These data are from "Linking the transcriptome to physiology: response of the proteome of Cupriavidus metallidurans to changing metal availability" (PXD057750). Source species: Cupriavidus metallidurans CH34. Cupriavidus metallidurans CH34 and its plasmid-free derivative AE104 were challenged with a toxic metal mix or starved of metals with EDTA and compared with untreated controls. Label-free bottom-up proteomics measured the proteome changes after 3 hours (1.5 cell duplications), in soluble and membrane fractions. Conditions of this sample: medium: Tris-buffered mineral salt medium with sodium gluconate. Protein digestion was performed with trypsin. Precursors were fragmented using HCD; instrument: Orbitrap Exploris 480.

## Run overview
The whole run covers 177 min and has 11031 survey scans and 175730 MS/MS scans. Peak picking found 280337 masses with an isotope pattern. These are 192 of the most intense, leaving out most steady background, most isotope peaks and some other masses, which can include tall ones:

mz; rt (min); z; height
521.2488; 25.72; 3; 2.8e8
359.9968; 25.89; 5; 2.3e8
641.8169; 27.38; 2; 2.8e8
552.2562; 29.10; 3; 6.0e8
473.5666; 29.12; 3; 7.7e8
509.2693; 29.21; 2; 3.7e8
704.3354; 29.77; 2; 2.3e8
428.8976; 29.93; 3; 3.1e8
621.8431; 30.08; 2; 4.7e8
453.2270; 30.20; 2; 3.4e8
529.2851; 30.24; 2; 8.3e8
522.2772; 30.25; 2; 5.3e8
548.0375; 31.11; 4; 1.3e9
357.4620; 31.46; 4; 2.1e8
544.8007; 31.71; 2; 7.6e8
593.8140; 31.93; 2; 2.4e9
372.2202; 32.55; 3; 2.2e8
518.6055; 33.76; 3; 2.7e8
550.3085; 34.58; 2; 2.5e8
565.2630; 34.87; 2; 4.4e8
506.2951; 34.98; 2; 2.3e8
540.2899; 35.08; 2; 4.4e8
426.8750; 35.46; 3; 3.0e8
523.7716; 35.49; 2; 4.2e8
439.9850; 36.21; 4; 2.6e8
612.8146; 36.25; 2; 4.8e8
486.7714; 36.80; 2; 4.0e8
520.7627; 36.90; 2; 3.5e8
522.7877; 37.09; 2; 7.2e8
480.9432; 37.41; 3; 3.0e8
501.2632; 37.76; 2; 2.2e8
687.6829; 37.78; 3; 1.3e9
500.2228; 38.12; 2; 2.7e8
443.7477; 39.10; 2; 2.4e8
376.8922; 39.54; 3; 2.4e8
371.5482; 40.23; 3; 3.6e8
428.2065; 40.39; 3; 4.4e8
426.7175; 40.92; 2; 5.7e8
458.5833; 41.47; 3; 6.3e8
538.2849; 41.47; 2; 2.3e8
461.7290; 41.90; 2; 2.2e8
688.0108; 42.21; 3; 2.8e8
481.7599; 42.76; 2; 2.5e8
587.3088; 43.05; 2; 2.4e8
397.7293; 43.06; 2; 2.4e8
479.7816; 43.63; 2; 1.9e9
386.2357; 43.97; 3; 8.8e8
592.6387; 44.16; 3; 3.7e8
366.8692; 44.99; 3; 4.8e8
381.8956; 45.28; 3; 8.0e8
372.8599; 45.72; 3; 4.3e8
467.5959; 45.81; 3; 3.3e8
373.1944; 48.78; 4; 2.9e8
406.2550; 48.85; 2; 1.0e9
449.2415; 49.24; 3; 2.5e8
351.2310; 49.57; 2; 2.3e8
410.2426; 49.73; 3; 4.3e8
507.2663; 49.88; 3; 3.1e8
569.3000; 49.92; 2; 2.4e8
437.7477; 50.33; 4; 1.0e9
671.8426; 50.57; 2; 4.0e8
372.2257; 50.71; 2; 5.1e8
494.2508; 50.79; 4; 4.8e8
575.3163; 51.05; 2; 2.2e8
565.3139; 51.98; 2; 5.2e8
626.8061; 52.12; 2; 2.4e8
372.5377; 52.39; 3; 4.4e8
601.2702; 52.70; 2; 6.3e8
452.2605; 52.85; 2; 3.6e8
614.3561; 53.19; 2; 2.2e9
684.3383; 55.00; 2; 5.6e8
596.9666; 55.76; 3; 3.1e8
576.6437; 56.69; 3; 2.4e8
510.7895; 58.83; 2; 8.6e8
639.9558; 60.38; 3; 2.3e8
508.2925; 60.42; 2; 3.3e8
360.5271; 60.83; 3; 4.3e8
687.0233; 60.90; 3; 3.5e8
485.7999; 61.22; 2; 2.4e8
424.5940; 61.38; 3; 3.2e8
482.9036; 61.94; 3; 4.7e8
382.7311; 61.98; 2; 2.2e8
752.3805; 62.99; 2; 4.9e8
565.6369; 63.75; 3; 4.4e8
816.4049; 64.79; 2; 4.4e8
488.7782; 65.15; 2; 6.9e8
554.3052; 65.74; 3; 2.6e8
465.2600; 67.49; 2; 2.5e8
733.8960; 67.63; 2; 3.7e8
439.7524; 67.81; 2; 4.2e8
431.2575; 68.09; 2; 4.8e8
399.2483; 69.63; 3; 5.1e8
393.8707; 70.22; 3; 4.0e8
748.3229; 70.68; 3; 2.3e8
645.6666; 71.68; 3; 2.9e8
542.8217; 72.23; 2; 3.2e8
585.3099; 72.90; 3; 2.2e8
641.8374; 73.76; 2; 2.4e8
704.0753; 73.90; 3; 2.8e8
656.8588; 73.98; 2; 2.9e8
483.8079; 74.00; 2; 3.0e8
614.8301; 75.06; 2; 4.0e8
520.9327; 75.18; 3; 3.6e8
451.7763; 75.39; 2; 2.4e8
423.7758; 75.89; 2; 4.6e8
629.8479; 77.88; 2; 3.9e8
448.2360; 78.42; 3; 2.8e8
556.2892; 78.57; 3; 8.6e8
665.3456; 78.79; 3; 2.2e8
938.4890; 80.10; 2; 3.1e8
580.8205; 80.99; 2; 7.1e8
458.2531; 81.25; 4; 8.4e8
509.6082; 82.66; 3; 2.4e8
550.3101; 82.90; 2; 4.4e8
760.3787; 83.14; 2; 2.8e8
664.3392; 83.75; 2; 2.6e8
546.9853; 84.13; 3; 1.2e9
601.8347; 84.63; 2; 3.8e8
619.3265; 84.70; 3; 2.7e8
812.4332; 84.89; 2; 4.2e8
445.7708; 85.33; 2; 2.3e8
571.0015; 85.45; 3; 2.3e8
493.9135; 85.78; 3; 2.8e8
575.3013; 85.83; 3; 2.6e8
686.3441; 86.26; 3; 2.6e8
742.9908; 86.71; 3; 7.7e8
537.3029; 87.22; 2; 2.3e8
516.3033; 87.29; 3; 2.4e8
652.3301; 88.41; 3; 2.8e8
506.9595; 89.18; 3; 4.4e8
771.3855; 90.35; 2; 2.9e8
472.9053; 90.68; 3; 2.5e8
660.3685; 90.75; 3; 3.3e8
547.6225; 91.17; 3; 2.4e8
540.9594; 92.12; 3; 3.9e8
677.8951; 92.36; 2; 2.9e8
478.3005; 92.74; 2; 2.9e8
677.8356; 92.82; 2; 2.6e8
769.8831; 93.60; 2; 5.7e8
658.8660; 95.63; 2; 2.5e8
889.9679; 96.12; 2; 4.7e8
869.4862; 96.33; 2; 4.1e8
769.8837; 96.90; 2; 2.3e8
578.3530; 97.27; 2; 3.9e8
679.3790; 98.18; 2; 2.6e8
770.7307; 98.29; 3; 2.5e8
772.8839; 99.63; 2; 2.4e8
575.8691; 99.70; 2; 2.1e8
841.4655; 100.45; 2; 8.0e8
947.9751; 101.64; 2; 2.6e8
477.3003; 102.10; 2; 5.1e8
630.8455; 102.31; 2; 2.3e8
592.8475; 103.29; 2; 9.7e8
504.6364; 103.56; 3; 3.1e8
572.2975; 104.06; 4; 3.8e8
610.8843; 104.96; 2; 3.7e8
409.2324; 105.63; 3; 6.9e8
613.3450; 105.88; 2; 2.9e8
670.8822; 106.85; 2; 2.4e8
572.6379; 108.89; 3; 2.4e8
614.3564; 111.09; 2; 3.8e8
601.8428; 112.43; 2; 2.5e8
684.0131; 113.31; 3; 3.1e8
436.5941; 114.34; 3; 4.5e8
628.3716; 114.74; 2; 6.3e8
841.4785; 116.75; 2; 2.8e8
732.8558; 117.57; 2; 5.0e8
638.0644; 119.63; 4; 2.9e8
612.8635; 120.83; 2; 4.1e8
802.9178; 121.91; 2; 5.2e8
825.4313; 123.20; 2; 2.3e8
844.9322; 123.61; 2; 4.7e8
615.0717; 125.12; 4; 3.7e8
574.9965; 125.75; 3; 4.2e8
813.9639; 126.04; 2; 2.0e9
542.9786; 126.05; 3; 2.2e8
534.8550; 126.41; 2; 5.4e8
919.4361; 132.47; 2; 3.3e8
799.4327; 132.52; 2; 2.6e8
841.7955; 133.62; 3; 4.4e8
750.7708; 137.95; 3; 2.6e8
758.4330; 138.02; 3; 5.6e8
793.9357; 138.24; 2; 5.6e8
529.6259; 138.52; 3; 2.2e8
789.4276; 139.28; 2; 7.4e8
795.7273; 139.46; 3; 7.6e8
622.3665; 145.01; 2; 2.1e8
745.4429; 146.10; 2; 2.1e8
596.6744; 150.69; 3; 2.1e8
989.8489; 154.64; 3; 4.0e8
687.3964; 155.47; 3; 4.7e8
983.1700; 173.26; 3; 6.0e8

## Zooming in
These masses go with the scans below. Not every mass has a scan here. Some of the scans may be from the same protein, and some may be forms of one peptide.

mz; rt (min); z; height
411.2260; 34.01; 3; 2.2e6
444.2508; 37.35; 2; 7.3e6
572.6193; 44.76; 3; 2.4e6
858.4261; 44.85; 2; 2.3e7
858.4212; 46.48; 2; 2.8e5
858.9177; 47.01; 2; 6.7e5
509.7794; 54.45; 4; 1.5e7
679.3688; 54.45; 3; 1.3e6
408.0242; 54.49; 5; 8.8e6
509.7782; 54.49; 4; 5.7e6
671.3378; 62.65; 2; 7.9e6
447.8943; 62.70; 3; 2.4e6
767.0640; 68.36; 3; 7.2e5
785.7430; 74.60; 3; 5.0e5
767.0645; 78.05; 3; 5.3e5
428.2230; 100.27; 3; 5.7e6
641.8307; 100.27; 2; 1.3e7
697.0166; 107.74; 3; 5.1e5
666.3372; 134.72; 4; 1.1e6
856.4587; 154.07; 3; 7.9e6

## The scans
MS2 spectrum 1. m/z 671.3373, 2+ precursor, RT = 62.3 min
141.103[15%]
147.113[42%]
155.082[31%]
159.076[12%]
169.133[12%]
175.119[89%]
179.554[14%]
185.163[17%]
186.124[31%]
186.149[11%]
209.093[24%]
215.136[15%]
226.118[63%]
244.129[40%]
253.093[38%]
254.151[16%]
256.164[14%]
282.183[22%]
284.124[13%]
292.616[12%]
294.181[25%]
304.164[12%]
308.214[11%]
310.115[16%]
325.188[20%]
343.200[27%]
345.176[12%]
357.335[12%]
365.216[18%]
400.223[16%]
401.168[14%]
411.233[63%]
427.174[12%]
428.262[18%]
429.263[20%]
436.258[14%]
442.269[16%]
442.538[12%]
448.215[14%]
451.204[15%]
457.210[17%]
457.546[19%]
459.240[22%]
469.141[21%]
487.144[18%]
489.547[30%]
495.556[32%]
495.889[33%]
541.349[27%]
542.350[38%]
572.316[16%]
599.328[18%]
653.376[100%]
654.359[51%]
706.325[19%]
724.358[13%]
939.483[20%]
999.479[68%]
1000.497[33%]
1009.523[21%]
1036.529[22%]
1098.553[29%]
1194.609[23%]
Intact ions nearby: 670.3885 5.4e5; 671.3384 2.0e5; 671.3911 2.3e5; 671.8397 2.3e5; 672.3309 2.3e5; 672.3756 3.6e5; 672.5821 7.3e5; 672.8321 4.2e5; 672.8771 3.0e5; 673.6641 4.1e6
Fragment matches: 147.113 = y1+, 294.181 = y2+, 365.216 = y3+, 436.258 = y4+, 599.328 = y5+, 999.479 = y9+, 1098.553 = y10+, 244.129 = b2+, 343.200 = b3+, 400.223 = b4+, 226.118 = b2-H2O+, 325.188 = b3-H2O+, 401.168 = int. VGED
Candidate peptides:
1) DKVGEDVYAAFK	99%

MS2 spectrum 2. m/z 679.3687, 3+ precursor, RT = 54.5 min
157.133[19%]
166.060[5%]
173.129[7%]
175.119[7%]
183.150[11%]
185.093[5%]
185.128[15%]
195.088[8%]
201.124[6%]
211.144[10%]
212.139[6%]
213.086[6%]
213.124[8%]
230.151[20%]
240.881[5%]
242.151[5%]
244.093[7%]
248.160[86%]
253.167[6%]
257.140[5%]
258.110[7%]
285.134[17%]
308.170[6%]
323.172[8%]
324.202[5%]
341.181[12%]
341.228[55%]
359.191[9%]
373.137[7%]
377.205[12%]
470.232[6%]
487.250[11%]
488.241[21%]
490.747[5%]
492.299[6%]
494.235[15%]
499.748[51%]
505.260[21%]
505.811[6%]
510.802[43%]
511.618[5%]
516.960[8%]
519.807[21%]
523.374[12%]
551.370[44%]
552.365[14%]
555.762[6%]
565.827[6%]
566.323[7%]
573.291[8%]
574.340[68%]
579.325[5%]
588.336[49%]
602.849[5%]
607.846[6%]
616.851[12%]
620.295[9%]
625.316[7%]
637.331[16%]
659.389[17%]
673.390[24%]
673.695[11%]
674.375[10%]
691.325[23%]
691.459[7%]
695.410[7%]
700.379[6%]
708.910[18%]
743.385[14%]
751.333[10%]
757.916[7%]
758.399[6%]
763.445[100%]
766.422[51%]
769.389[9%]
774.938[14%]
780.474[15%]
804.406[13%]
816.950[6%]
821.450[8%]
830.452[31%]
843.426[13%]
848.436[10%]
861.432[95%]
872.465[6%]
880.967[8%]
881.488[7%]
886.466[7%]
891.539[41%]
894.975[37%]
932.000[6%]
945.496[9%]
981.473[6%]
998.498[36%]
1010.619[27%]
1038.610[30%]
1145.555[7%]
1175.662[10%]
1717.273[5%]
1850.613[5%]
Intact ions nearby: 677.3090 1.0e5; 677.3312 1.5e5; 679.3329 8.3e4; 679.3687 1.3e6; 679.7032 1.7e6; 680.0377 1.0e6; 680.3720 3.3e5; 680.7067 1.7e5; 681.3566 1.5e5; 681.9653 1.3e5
Fragment matches: 248.160 = y2+, 377.205 = y3+, 505.260 = y4+, 620.295 = y5+, 691.325 = y6+, 804.406 = y7+, 861.432 = y8+, 998.498 = y9+, 499.748 = y9++, 1145.555 = y10+, 637.331 = y11++, 848.436 = y15++, 185.128 = b2+, 341.228 = b3+, 551.370 = b5+, 763.445 = b7+, 891.539 = b8+, 1038.610 = b9+, 519.807 = b9++, 1175.662 = b10+, 588.336 = b10++, 616.851 = b11++, 673.390 = b12++, 708.910 = b13++, 766.422 = b14++, 830.452 = b15++, 894.975 = b16++, 945.496 = b17++, 230.151 = y2-H2O+, 359.191 = y3-H2O+, 487.250 = y4-H2O+, 488.241 = y4-NH3+, 843.426 = y8-H2O+, 981.473 = y9-NH3+, 490.747 = y9-H2O++, 324.202 = b3-NH3+, 510.802 = b9-H2O++, 579.325 = b10-H2O++, 607.846 = b11-H2O++, 757.916 = b14-NH3++, 821.450 = b15-H2O++, 886.466 = b16-NH3++, 157.133 = a2+, 523.374 = a5+, 1010.619 = a9+, 673.695 = p-NH3+++, 183.150 = int. PL-CO, 185.093 = int. PD-CO, 195.088 = int. HG, 211.144 = int. PL, 213.086 = int. PD, 242.151 = int. GLA, 244.093 = int. DQ, 257.140 = int. FH-CO, 258.110 = int. QE, 285.134 = int. FH, 308.170 = int. HGL, 341.181 = int. PDK, 373.137 = int. DQE
Candidate peptides:
1) ALRPLPDKFHGLADQETK	99%

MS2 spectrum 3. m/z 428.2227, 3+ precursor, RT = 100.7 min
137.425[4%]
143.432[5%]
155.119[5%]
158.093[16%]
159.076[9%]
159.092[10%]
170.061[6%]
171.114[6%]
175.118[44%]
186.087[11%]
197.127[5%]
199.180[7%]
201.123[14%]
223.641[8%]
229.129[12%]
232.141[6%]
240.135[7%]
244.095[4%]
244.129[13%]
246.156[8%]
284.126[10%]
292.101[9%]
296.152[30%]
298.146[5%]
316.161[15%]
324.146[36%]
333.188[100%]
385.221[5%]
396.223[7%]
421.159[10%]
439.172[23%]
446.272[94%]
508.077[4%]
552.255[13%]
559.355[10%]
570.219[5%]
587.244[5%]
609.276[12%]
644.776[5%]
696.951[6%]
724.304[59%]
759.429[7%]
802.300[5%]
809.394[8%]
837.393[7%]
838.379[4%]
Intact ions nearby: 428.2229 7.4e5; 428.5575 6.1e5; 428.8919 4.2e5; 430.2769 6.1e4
Fragment matches: 175.118 = y1+, 246.156 = y2+, 333.188 = y3+, 446.272 = y4+, 223.641 = y4++, 559.355 = y5+, 324.146 = b2+, 439.172 = b3+, 552.255 = b4+, 609.276 = b5+, 724.304 = b6+, 837.393 = b7+, 158.093 = y1-NH3+, 229.129 = y2-NH3+, 316.161 = y3-NH3+, 421.159 = b3-H2O+, 296.152 = a2+, 809.394 = a7+, 159.076 = int. SA, 171.114 = int. LG, 201.123 = int. IS, 159.092 = Imm-W
Candidate peptides:
1) HWDLGDIISAR	99%

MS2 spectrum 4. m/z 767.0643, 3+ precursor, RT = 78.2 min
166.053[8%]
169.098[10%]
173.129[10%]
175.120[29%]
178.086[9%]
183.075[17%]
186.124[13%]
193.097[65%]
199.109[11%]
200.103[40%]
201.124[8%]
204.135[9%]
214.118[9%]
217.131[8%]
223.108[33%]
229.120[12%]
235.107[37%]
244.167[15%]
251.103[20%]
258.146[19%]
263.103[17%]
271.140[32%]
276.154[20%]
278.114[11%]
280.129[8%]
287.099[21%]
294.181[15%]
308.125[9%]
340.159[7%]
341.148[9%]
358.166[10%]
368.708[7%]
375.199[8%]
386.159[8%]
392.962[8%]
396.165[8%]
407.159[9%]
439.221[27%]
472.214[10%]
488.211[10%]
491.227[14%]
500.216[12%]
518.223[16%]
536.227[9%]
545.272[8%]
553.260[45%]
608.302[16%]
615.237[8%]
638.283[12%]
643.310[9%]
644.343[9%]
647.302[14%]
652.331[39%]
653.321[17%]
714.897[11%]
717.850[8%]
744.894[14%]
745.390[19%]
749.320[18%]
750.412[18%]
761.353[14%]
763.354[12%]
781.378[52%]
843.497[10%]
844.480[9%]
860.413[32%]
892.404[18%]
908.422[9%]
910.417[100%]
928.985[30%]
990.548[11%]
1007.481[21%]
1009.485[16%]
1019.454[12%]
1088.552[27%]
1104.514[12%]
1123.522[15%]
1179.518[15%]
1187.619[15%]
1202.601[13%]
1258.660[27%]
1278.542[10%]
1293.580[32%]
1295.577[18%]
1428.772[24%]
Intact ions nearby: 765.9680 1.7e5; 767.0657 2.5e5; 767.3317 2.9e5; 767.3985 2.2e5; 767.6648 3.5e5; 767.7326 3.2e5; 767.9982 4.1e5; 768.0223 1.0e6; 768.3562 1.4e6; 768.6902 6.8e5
Fragment matches: 175.120 = y1+, 375.199 = y3+, 844.480 = y7+, 1088.552 = y9+, 1187.619 = y10+, 1258.660 = y11+, 1428.772 = y13+, 714.897 = y13++, 928.985 = y17++, 200.103 = b2+, 271.140 = b3+, 358.166 = y3-NH3+, 183.075 = b2-NH3+, 910.417 = b10-H2O+
Candidate peptides:
1) AQAATPTTEGLAVDEN[Deamidated]KIIAER	80%

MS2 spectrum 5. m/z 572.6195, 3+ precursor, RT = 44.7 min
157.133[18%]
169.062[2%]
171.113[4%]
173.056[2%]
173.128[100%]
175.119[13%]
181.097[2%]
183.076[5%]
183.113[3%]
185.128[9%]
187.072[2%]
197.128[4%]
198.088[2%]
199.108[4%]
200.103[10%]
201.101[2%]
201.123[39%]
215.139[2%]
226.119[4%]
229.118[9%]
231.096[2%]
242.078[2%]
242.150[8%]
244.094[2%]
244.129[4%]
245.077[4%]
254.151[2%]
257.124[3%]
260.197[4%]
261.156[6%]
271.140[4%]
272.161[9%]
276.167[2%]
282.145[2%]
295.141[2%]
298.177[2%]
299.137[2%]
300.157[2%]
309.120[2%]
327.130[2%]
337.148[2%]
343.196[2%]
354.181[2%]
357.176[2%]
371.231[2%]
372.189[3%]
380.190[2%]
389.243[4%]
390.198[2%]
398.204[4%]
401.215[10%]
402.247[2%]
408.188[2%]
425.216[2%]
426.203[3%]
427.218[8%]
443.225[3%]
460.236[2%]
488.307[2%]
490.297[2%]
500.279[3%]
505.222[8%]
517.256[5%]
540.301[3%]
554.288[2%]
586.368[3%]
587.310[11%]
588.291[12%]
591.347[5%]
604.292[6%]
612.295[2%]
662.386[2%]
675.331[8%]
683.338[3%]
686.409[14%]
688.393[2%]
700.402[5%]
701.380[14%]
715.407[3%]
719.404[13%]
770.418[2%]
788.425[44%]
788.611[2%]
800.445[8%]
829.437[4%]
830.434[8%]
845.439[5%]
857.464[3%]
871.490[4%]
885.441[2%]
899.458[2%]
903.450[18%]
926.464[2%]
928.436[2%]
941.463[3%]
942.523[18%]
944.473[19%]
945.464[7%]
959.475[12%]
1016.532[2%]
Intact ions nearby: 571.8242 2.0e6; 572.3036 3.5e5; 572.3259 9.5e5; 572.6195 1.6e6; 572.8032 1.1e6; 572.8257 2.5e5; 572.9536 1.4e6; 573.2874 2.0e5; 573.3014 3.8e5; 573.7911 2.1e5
Fragment matches: 261.156 = y2+, 390.198 = y3+, 505.222 = y4+, 604.292 = y5+, 675.331 = y6+, 845.439 = y8+, 200.103 = b2+, 271.140 = b3+, 443.225 = b5+, 928.436 = b10+, 244.129 = y2-NH3+, 372.189 = y3-H2O+, 183.076 = b2-NH3+, 425.216 = b5-H2O+, 426.203 = b5-NH3+
Candidate peptides:
1) AQAATPTTEGLAVDENK	99%
Apparently also in the isolation window: TVAANPTVEIK, 2+, precursor 571.82. Ions: 201.123 = b2+, 260.197 = y2+, 272.161 = b3+, 343.196 = b4+, 389.243 = y3+, 488.307 = y4+, 686.409 = y6+, 871.490 = y8+, 942.523 = y9+

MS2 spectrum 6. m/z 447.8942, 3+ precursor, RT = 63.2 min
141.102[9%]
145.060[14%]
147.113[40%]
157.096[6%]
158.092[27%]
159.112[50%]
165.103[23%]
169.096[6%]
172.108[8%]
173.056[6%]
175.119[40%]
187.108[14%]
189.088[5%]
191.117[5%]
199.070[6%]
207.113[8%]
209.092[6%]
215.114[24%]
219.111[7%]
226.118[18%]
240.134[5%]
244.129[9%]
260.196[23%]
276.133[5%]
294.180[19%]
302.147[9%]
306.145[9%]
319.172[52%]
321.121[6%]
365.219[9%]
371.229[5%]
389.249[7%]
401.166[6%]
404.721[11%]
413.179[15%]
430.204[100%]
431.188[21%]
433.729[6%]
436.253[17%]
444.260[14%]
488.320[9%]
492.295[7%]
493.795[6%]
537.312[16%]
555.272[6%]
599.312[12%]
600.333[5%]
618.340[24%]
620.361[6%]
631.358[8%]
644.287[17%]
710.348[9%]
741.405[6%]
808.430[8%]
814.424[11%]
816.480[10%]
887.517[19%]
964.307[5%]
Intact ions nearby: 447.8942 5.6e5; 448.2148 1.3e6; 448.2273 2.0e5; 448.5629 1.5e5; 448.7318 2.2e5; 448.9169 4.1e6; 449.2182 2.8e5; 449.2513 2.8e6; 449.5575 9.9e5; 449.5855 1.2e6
Same neutral mass as scan 1, in a different charge state. The peaks in common include scan 1's b2+, y1+, y2+, y3+ and y4+.
Fragment matches: 147.113 = y1+, 294.180 = y2+, 365.219 = y3+, 436.253 = y4+, 599.312 = y5+, 244.129 = b2+, 644.287 = b6+, 226.118 = b2-H2O+
Candidate peptides:
1) DKVGEDVYAAFK	99%

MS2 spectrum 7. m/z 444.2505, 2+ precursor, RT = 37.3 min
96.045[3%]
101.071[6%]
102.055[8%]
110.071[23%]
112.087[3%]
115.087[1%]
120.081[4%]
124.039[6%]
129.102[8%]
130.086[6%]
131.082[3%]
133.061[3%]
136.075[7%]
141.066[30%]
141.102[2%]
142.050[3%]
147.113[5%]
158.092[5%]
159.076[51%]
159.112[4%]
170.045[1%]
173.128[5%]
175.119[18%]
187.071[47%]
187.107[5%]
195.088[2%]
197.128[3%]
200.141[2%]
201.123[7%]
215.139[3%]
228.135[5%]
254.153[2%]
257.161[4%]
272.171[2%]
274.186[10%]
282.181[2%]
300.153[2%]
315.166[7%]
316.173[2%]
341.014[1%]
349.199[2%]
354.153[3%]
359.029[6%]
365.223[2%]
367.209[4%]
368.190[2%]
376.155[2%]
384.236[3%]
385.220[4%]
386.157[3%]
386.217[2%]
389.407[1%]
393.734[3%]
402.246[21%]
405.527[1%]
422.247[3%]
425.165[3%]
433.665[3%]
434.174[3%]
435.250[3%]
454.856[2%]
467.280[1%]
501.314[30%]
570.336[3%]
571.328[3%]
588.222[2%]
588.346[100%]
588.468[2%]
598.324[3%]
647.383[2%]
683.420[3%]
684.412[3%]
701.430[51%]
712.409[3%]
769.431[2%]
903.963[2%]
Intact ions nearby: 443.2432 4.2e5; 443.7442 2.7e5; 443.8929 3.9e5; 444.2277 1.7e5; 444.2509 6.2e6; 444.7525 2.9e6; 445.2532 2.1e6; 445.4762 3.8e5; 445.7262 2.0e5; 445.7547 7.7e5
Fragment matches: 175.119 = y1+, 274.186 = y2+, 402.246 = y3+, 501.314 = y4+, 588.346 = y5+, 701.430 = y6+, 187.071 = b2+, 300.153 = b3+, 158.092 = y1-NH3+, 257.161 = y2-NH3+, 384.236 = y3-H2O+, 385.220 = y3-NH3+, 570.336 = y5-H2O+, 683.420 = y6-H2O+, 159.076 = a2+, 435.250 = p-H2O++, 159.112 = int. SV-CO, 173.128 = int. LS-CO, 187.107 = int. SV, 200.141 = int. VQ-CO, 201.123 = int. LS, 228.135 = int. VQ, 315.166 = int. SVQ, 101.071 = Imm-Q, 102.055 = Imm-E, 112.087 = Imm-R-NH3
Candidate peptides:
1) GELSVQVR	99%

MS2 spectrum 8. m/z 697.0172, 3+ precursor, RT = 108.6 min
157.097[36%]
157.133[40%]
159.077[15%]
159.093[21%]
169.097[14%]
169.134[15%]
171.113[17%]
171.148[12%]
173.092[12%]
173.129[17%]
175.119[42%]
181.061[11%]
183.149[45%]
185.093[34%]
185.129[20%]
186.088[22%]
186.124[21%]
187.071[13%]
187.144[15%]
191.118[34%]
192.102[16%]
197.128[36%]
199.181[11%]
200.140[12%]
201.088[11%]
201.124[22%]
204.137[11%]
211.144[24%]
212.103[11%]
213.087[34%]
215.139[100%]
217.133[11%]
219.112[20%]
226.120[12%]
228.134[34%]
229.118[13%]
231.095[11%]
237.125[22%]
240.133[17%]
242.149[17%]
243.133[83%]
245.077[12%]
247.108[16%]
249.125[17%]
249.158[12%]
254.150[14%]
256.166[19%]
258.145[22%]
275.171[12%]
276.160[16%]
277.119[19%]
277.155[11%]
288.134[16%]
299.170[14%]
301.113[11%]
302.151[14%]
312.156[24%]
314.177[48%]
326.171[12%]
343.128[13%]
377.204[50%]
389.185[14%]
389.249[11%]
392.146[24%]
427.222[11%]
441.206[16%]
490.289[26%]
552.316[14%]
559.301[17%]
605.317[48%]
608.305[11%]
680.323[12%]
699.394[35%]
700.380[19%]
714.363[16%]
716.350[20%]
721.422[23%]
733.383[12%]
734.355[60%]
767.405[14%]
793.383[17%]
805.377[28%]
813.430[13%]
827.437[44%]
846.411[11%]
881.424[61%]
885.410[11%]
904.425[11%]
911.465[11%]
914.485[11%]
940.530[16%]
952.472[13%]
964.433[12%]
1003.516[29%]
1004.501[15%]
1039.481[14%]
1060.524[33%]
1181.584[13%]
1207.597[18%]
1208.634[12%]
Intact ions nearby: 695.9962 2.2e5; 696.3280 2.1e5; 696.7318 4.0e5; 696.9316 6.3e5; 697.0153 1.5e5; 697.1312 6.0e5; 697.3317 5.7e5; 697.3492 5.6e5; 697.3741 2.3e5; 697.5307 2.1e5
Fragment matches: 175.119 = y1+, 389.249 = y3+, 552.316 = y4+, 699.394 = y5+, 827.437 = y6+, 940.530 = y7+, 159.077 = b2+, 964.433 = b10+, 186.124 = y3-H2O++, 288.134 = b3-H2O+
Candidate peptides:
1) ASFATVQDGSGQIQFYITR	90%

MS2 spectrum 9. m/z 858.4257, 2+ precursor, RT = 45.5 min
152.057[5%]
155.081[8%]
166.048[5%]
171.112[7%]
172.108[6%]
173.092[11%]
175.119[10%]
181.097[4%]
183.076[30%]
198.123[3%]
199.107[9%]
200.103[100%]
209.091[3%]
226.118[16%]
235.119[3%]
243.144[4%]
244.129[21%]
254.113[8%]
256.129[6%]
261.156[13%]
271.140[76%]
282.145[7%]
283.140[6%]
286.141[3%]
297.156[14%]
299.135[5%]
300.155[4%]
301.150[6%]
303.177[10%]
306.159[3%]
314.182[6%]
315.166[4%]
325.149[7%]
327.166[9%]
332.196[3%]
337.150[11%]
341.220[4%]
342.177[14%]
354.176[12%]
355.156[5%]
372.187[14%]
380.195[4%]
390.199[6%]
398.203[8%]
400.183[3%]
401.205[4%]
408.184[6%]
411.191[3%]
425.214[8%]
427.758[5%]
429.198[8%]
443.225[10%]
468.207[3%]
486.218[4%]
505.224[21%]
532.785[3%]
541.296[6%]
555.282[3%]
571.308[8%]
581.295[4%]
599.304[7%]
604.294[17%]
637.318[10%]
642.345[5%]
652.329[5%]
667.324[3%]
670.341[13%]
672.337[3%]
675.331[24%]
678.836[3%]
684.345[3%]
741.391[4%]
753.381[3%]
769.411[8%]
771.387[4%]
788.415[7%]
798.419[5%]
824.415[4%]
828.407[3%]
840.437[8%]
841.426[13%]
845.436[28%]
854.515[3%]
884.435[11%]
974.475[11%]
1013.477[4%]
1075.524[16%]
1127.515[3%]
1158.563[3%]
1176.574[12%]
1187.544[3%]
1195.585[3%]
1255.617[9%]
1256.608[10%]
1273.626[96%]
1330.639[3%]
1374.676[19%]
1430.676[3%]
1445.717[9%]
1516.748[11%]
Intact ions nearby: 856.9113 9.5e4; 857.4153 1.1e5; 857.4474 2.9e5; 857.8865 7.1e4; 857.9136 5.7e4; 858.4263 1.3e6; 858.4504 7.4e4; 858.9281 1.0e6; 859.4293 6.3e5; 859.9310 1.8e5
Same neutral mass as scan 5, at another charge. Recurring here: that scan's b3+, b5+, y2+, y3+, y4+, y5+, y6+ and y8+.
Fragment matches: 261.156 = y2+, 390.199 = y3+, 505.224 = y4+, 604.294 = y5+, 675.331 = y6+, 788.415 = y7+, 845.436 = y8+, 974.475 = y9+, 1075.524 = y10+, 1176.574 = y11+, 1273.626 = y12+, 637.318 = y12++, 1374.676 = y13+, 1445.717 = y14+, 1516.748 = y15+, 200.103 = b2+, 271.140 = b3+, 342.177 = b4+, 443.225 = b5+, 244.129 = y2-NH3+, 372.187 = y3-H2O+, 771.387 = y7-NH3+, 828.407 = y8-NH3+, 1158.563 = y11-H2O+, 1255.617 = y12-H2O+, 1256.608 = y12-NH3+, 678.836 = y13-H2O++, 183.076 = b2-NH3+, 254.113 = b3-NH3+, 325.149 = b4-NH3+, 425.214 = b5-H2O+, 172.108 = a2+, 243.144 = a3+, 314.182 = a4+, 155.081 = int. AT-H2O, 171.112 = int. GL, 173.092 = int. AT, 181.097 = int. TP-H2O, 199.107 = int. TP, 282.145 = int. TPT-H2O, 286.141 = int. AVD, 300.155 = int. TPT, 341.220 = int. GLAV, 401.205 = int. TPTT, 429.198 = int. PTTE, 486.218 = int. PTTEG, 599.304 = int. PTTEGL
Candidate peptides:
1) AQAATPTTEGLAVDENK	99%

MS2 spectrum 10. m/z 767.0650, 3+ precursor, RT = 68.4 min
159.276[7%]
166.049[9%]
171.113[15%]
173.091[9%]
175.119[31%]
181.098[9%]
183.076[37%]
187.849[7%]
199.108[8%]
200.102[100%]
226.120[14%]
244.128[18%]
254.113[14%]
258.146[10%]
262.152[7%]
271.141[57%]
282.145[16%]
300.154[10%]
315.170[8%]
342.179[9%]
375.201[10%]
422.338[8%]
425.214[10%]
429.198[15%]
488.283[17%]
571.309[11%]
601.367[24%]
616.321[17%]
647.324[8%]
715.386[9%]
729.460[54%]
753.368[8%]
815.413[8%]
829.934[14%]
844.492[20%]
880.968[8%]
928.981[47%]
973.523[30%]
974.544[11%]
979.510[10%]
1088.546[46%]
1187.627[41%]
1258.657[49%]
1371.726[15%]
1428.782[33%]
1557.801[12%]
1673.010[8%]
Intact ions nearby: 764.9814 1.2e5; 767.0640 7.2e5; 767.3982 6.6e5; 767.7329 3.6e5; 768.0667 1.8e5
Compared with scan 9, the neutral mass is about 583.34 Da heavier. The peaks in common include scan 9's b2+, b3+ and b4+. Shifted by that mass: scan 9's y2+ to 844.492 (y7+ here), y3+ to 973.523 (y8+ here), y4+ to 1088.546 (y9+ here), y5+ to 1187.627 (y10+ here), y6+ to 1258.657 (y11+ here).
Fragment matches: 175.119 = y1+, 375.201 = y3+, 488.283 = y4+, 601.367 = y5+, 729.460 = y6+, 844.492 = y7+, 973.523 = y8+, 1088.546 = y9+, 1187.627 = y10+, 1258.657 = y11+, 1371.726 = y12+, 1428.782 = y13+, 1557.801 = y14+, 829.934 = y15++, 928.981 = y17++, 979.510 = y18++, 200.102 = b2+, 271.141 = b3+, 342.179 = b4+, 183.076 = b2-NH3+, 254.113 = b3-NH3+, 425.214 = b5-H2O+, 171.113 = int. GL, 173.091 = int. AT, 181.098 = int. TP-H2O, 199.108 = int. TP, 244.128 = int. N[Deamidated]K, 282.145 = int. TPT-H2O, 300.154 = int. TPT, 429.198 = int. PTTE
Candidate peptides:
1) AQAATPTTEGLAVDEN[Deamidated]KIIAER	99%

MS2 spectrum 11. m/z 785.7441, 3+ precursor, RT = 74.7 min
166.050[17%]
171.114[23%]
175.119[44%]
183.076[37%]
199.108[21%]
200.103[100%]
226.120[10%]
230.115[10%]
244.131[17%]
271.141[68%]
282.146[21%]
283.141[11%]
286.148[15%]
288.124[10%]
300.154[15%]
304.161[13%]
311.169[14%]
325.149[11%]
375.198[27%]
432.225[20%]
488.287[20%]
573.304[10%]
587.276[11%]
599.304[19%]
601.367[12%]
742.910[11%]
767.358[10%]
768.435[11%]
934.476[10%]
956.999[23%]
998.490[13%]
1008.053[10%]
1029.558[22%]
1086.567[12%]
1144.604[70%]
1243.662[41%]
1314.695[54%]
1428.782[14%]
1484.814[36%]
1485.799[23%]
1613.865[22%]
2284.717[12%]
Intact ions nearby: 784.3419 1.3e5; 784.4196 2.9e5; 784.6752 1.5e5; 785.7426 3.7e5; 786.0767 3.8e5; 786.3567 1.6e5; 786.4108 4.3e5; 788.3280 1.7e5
Relative to scan 10, the neutral mass is about 56.04 Da heavier. Shared peaks include scan 10's b2+, b3+, y1+, y3+, y4+ and y5+. Shifted by that mass: scan 10's y8+ to 1029.558, y9+ to 1144.604, y10+ to 1243.662, y11+ to 1314.695, y13+ to 1484.814.
Fragment matches: 175.119 = y1+, 304.161 = y2+, 375.198 = y3+, 488.287 = y4+, 601.367 = y5+, 1029.558 = y8+, 1144.604 = y9+, 1243.662 = y10+, 1314.695 = y11+, 1484.814 = y13+, 742.910 = y13++, 1613.865 = y14+, 956.999 = y17++, 200.103 = b2+, 271.141 = b3+, 934.476 = b18++, 286.148 = y2-H2O+, 183.076 = b2-NH3+, 325.149 = b4-NH3+, 171.114 = int. GL, 199.108 = int. TP, 226.120 = int. AAT-H2O, 244.131 = int. AAT, 282.146 = int. TPT-H2O, 300.154 = int. TPT, 599.304 = int. PTTEGL
Candidate peptides:
1) AQAATPTTEGLAVDENK[Carbamidomethyl]IIAER	70%

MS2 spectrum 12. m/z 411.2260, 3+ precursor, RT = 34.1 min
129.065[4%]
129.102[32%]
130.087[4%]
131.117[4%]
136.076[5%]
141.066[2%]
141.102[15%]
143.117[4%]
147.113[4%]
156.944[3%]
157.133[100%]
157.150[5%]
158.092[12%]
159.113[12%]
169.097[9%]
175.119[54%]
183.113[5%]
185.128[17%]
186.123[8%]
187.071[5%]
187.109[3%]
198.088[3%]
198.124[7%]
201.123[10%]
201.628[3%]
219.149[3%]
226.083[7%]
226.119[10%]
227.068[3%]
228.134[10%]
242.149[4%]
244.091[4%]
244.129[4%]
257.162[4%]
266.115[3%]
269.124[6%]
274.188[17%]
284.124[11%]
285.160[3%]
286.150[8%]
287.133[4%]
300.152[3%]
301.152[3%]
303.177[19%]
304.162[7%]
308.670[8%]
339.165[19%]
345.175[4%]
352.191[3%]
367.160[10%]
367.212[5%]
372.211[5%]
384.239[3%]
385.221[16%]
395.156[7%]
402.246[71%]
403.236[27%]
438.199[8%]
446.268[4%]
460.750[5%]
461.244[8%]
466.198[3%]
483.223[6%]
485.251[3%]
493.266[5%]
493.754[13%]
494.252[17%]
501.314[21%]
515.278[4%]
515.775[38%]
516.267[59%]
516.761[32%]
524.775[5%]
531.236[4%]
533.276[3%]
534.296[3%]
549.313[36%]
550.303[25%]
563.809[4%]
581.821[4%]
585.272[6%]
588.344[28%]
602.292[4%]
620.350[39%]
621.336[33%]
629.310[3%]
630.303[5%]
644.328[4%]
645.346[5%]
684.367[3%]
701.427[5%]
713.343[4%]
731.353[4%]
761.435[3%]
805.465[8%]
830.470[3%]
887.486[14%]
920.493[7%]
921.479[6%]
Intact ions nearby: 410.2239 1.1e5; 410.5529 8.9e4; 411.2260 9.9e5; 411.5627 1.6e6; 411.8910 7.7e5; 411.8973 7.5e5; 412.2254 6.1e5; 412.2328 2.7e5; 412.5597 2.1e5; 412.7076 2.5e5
Compared with scan 7, this peptide measures about 344.17 Da heavier. The peaks in common include scan 7's y1+, y2+, y3+, y4+, y5+ and y6+. Moved by the same mass: that scan's b2+ to 531.236 (b5+ here), b3+ to 644.328 (b6+ here).
Fragment matches: 175.119 = y1+, 274.188 = y2+, 402.246 = y3+, 201.628 = y3++, 501.314 = y4+, 588.344 = y5+, 701.427 = y6+, 830.470 = y7+, 887.486 = y8+, 345.175 = b3+, 531.236 = b5+, 644.328 = b6+, 731.353 = b7+, 158.092 = y1-NH3+, 257.162 = y2-NH3+, 385.221 = y3-NH3+, 713.343 = b7-H2O+, 300.152 = int. GEL
Candidate peptides:
1) TN[Deamidated]KGELSVQVR	95%

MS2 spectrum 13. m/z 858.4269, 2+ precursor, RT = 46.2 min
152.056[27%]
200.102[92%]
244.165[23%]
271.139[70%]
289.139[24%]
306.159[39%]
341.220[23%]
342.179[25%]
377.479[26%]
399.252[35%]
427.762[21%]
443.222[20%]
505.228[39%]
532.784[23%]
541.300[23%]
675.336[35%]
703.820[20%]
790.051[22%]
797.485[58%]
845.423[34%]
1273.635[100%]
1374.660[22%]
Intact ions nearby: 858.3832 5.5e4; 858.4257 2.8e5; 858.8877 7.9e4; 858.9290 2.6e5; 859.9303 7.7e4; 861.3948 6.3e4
Same precursor as scan 9. Shared peaks include that scan's b3+, b4+, b5+, y4+, y6+, y8+, y12+ and y13+.
Fragment matches: 505.228 = y4+, 675.336 = y6+, 845.423 = y8+, 1273.635 = y12+, 1374.660 = y13+, 200.102 = b2+, 271.139 = b3+, 342.179 = b4+, 443.222 = b5+, 341.220 = int. GLAV
Candidate peptides:
1) AQAATPTTEGLAVDENK	90%

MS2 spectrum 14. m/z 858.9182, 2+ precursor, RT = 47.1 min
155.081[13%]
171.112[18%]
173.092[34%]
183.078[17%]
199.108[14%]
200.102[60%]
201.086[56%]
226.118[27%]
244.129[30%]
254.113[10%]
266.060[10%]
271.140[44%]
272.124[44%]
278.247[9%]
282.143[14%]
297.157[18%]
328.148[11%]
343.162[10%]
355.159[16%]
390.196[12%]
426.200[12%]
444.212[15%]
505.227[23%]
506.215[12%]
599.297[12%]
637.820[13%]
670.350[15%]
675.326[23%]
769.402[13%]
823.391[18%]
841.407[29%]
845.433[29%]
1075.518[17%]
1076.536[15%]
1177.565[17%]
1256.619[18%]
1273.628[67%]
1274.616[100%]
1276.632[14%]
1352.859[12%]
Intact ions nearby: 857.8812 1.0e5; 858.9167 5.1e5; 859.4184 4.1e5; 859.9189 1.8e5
Against scan 13, the neutral mass is about 0.98 Da heavier. The peaks in common include that scan's y4+, y6+, y8+ and y12+. Moved by the same mass: scan 13's b2+ to 201.086, b3+ to 272.124, b4+ to 343.162, b5+ to 444.212.
Fragment matches: 390.196 = y3+, 505.227 = y4+, 675.326 = y6+, 845.433 = y8+, 1075.518 = y10+, 1273.628 = y12+, 823.391 = y16++, 201.086 = b2+, 272.124 = b3+, 343.162 = b4+, 444.212 = b5+, 1256.619 = y12-NH3+, 183.078 = b2-H2O+, 254.113 = b3-H2O+, 426.200 = b5-H2O+, 173.092 = a2+, 244.129 = a3+, 171.112 = int. GL, 199.108 = int. TP
Candidate peptides:
1) AQ[Deamidated]AATPTTEGLAVDENK	85%

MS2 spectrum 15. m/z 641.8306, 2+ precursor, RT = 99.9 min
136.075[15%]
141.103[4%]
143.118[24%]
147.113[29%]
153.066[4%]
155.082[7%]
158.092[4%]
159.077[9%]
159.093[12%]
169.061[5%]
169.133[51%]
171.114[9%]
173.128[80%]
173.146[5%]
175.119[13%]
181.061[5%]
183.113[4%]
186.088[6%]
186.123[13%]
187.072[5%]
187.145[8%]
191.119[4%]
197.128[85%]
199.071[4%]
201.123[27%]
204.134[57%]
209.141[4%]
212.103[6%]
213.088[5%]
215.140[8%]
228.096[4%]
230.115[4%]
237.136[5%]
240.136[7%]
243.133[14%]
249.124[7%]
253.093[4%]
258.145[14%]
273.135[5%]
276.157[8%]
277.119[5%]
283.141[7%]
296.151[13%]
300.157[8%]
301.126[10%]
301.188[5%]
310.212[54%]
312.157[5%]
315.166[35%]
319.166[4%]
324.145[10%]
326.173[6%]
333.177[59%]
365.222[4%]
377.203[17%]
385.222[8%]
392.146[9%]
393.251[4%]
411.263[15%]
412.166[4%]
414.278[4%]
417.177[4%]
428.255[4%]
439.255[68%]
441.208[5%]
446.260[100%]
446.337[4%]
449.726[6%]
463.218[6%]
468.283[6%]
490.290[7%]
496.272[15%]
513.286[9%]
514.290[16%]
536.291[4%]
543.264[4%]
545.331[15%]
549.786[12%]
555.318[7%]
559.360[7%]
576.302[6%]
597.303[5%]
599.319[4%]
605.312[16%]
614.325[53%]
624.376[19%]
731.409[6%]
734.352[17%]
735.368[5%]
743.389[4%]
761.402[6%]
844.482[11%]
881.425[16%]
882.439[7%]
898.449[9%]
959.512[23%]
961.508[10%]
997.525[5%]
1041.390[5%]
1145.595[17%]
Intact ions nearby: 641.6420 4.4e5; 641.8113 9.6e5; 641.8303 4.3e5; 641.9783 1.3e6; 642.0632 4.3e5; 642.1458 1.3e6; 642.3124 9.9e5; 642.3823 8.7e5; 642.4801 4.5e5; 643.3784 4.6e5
The same neutral mass as scan 3, at another charge. Shared peaks include that scan's b2+, y1+ and y5+.
Fragment matches: 175.119 = y1+, 559.360 = y5+, 731.409 = y7+, 844.482 = y8+, 959.512 = y9+, 1145.595 = y10+, 324.145 = b2+, 158.092 = y1-NH3+, 428.255 = y4-H2O+, 296.151 = a2+, 159.093 = Imm-W
Candidate peptides:
1) HWDLGDIISAR	90%

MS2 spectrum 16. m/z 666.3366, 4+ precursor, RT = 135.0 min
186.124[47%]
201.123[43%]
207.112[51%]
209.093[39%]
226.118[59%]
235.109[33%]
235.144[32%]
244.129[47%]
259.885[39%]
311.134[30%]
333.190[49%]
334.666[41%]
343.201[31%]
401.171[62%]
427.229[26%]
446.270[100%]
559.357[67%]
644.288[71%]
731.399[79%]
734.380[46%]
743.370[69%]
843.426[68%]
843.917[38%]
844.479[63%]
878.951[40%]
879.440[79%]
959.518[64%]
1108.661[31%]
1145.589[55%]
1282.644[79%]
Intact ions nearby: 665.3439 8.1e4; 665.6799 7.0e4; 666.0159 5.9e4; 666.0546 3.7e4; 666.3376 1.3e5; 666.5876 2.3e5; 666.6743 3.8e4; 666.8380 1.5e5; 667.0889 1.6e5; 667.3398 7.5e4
Against scan 15, the neutral mass is about 1379.67 Da heavier. The peaks in common include scan 15's y5+, y7+, y8+, y9+ and y10+.
Fragment matches: 333.190 = y3+, 446.270 = y4+, 559.357 = y5+, 731.399 = y7+, 844.479 = y8+, 959.518 = y9+, 1145.589 = y10+, 1282.644 = y11+, 734.380 = y12++, 843.426 = y14++, 878.951 = y15++, 244.129 = b2+, 343.201 = b3+, 644.288 = b6+, 743.370 = b7+, 226.118 = b2-H2O+, 201.123 = int. IS, 207.112 = int. YA-CO, 235.109 = int. YA
Candidate peptides:
1) DKVGEDVYAAFK[Carbamidomethyl]HWDLGDIISAR	75%
2) DKVGEDVYAAFKH[Carbamidomethyl]WDLGDIISAR	15%
The peaks do not settle the modification site.

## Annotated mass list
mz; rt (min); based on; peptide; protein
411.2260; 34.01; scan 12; TN[Deamidated]KGELSVQVR; lysS
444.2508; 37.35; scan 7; GELSVQVR; lysS
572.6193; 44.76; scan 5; AQAATPTTEGLAVDENK; lysS
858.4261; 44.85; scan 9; AQAATPTTEGLAVDENK; lysS
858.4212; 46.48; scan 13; AQAATPTTEGLAVDENK; lysS
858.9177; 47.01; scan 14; AQ[Deamidated]AATPTTEGLAVDENK; lysS
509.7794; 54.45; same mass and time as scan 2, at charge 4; ALRPLPDKFHGLADQETK; lysS
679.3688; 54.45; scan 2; ALRPLPDKFHGLADQETK; lysS
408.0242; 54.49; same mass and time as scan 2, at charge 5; ALRPLPDKFHGLADQETK; lysS
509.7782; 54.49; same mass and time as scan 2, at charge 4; ALRPLPDKFHGLADQETK; lysS
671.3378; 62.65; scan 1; DKVGEDVYAAFK; lysS
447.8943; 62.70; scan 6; DKVGEDVYAAFK; lysS
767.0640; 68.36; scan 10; AQAATPTTEGLAVDEN[Deamidated]KIIAER; lysS
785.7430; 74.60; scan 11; AQAATPTTEGLAVDENK[Carbamidomethyl]IIAER (uncertain); lysS, if the peptide is right
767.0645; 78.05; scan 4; AQAATPTTEGLAVDEN[Deamidated]KIIAER (uncertain); lysS, if the peptide is right
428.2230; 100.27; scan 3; HWDLGDIISAR; lysS
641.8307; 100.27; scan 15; HWDLGDIISAR; lysS
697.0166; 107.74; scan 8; ASFATVQDGSGQIQFYITR; lysS
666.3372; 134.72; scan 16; DKVGEDVYAAFK[Carbamidomethyl]HWDLGDIISAR (site uncertain); lysS
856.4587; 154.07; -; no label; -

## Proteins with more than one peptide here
- Scans 1, 2, 3, 5, 6, 7, 8, 9, 10, 12, 13, 14, 15 and 16: 9 peptides of Lysine--tRNA ligase (lysS, Q1LPK6). These scans cover residues 7-28, 89-130, 136-146 and 154-171 of its 515 residues. Scans 4 and 11 may belong here too.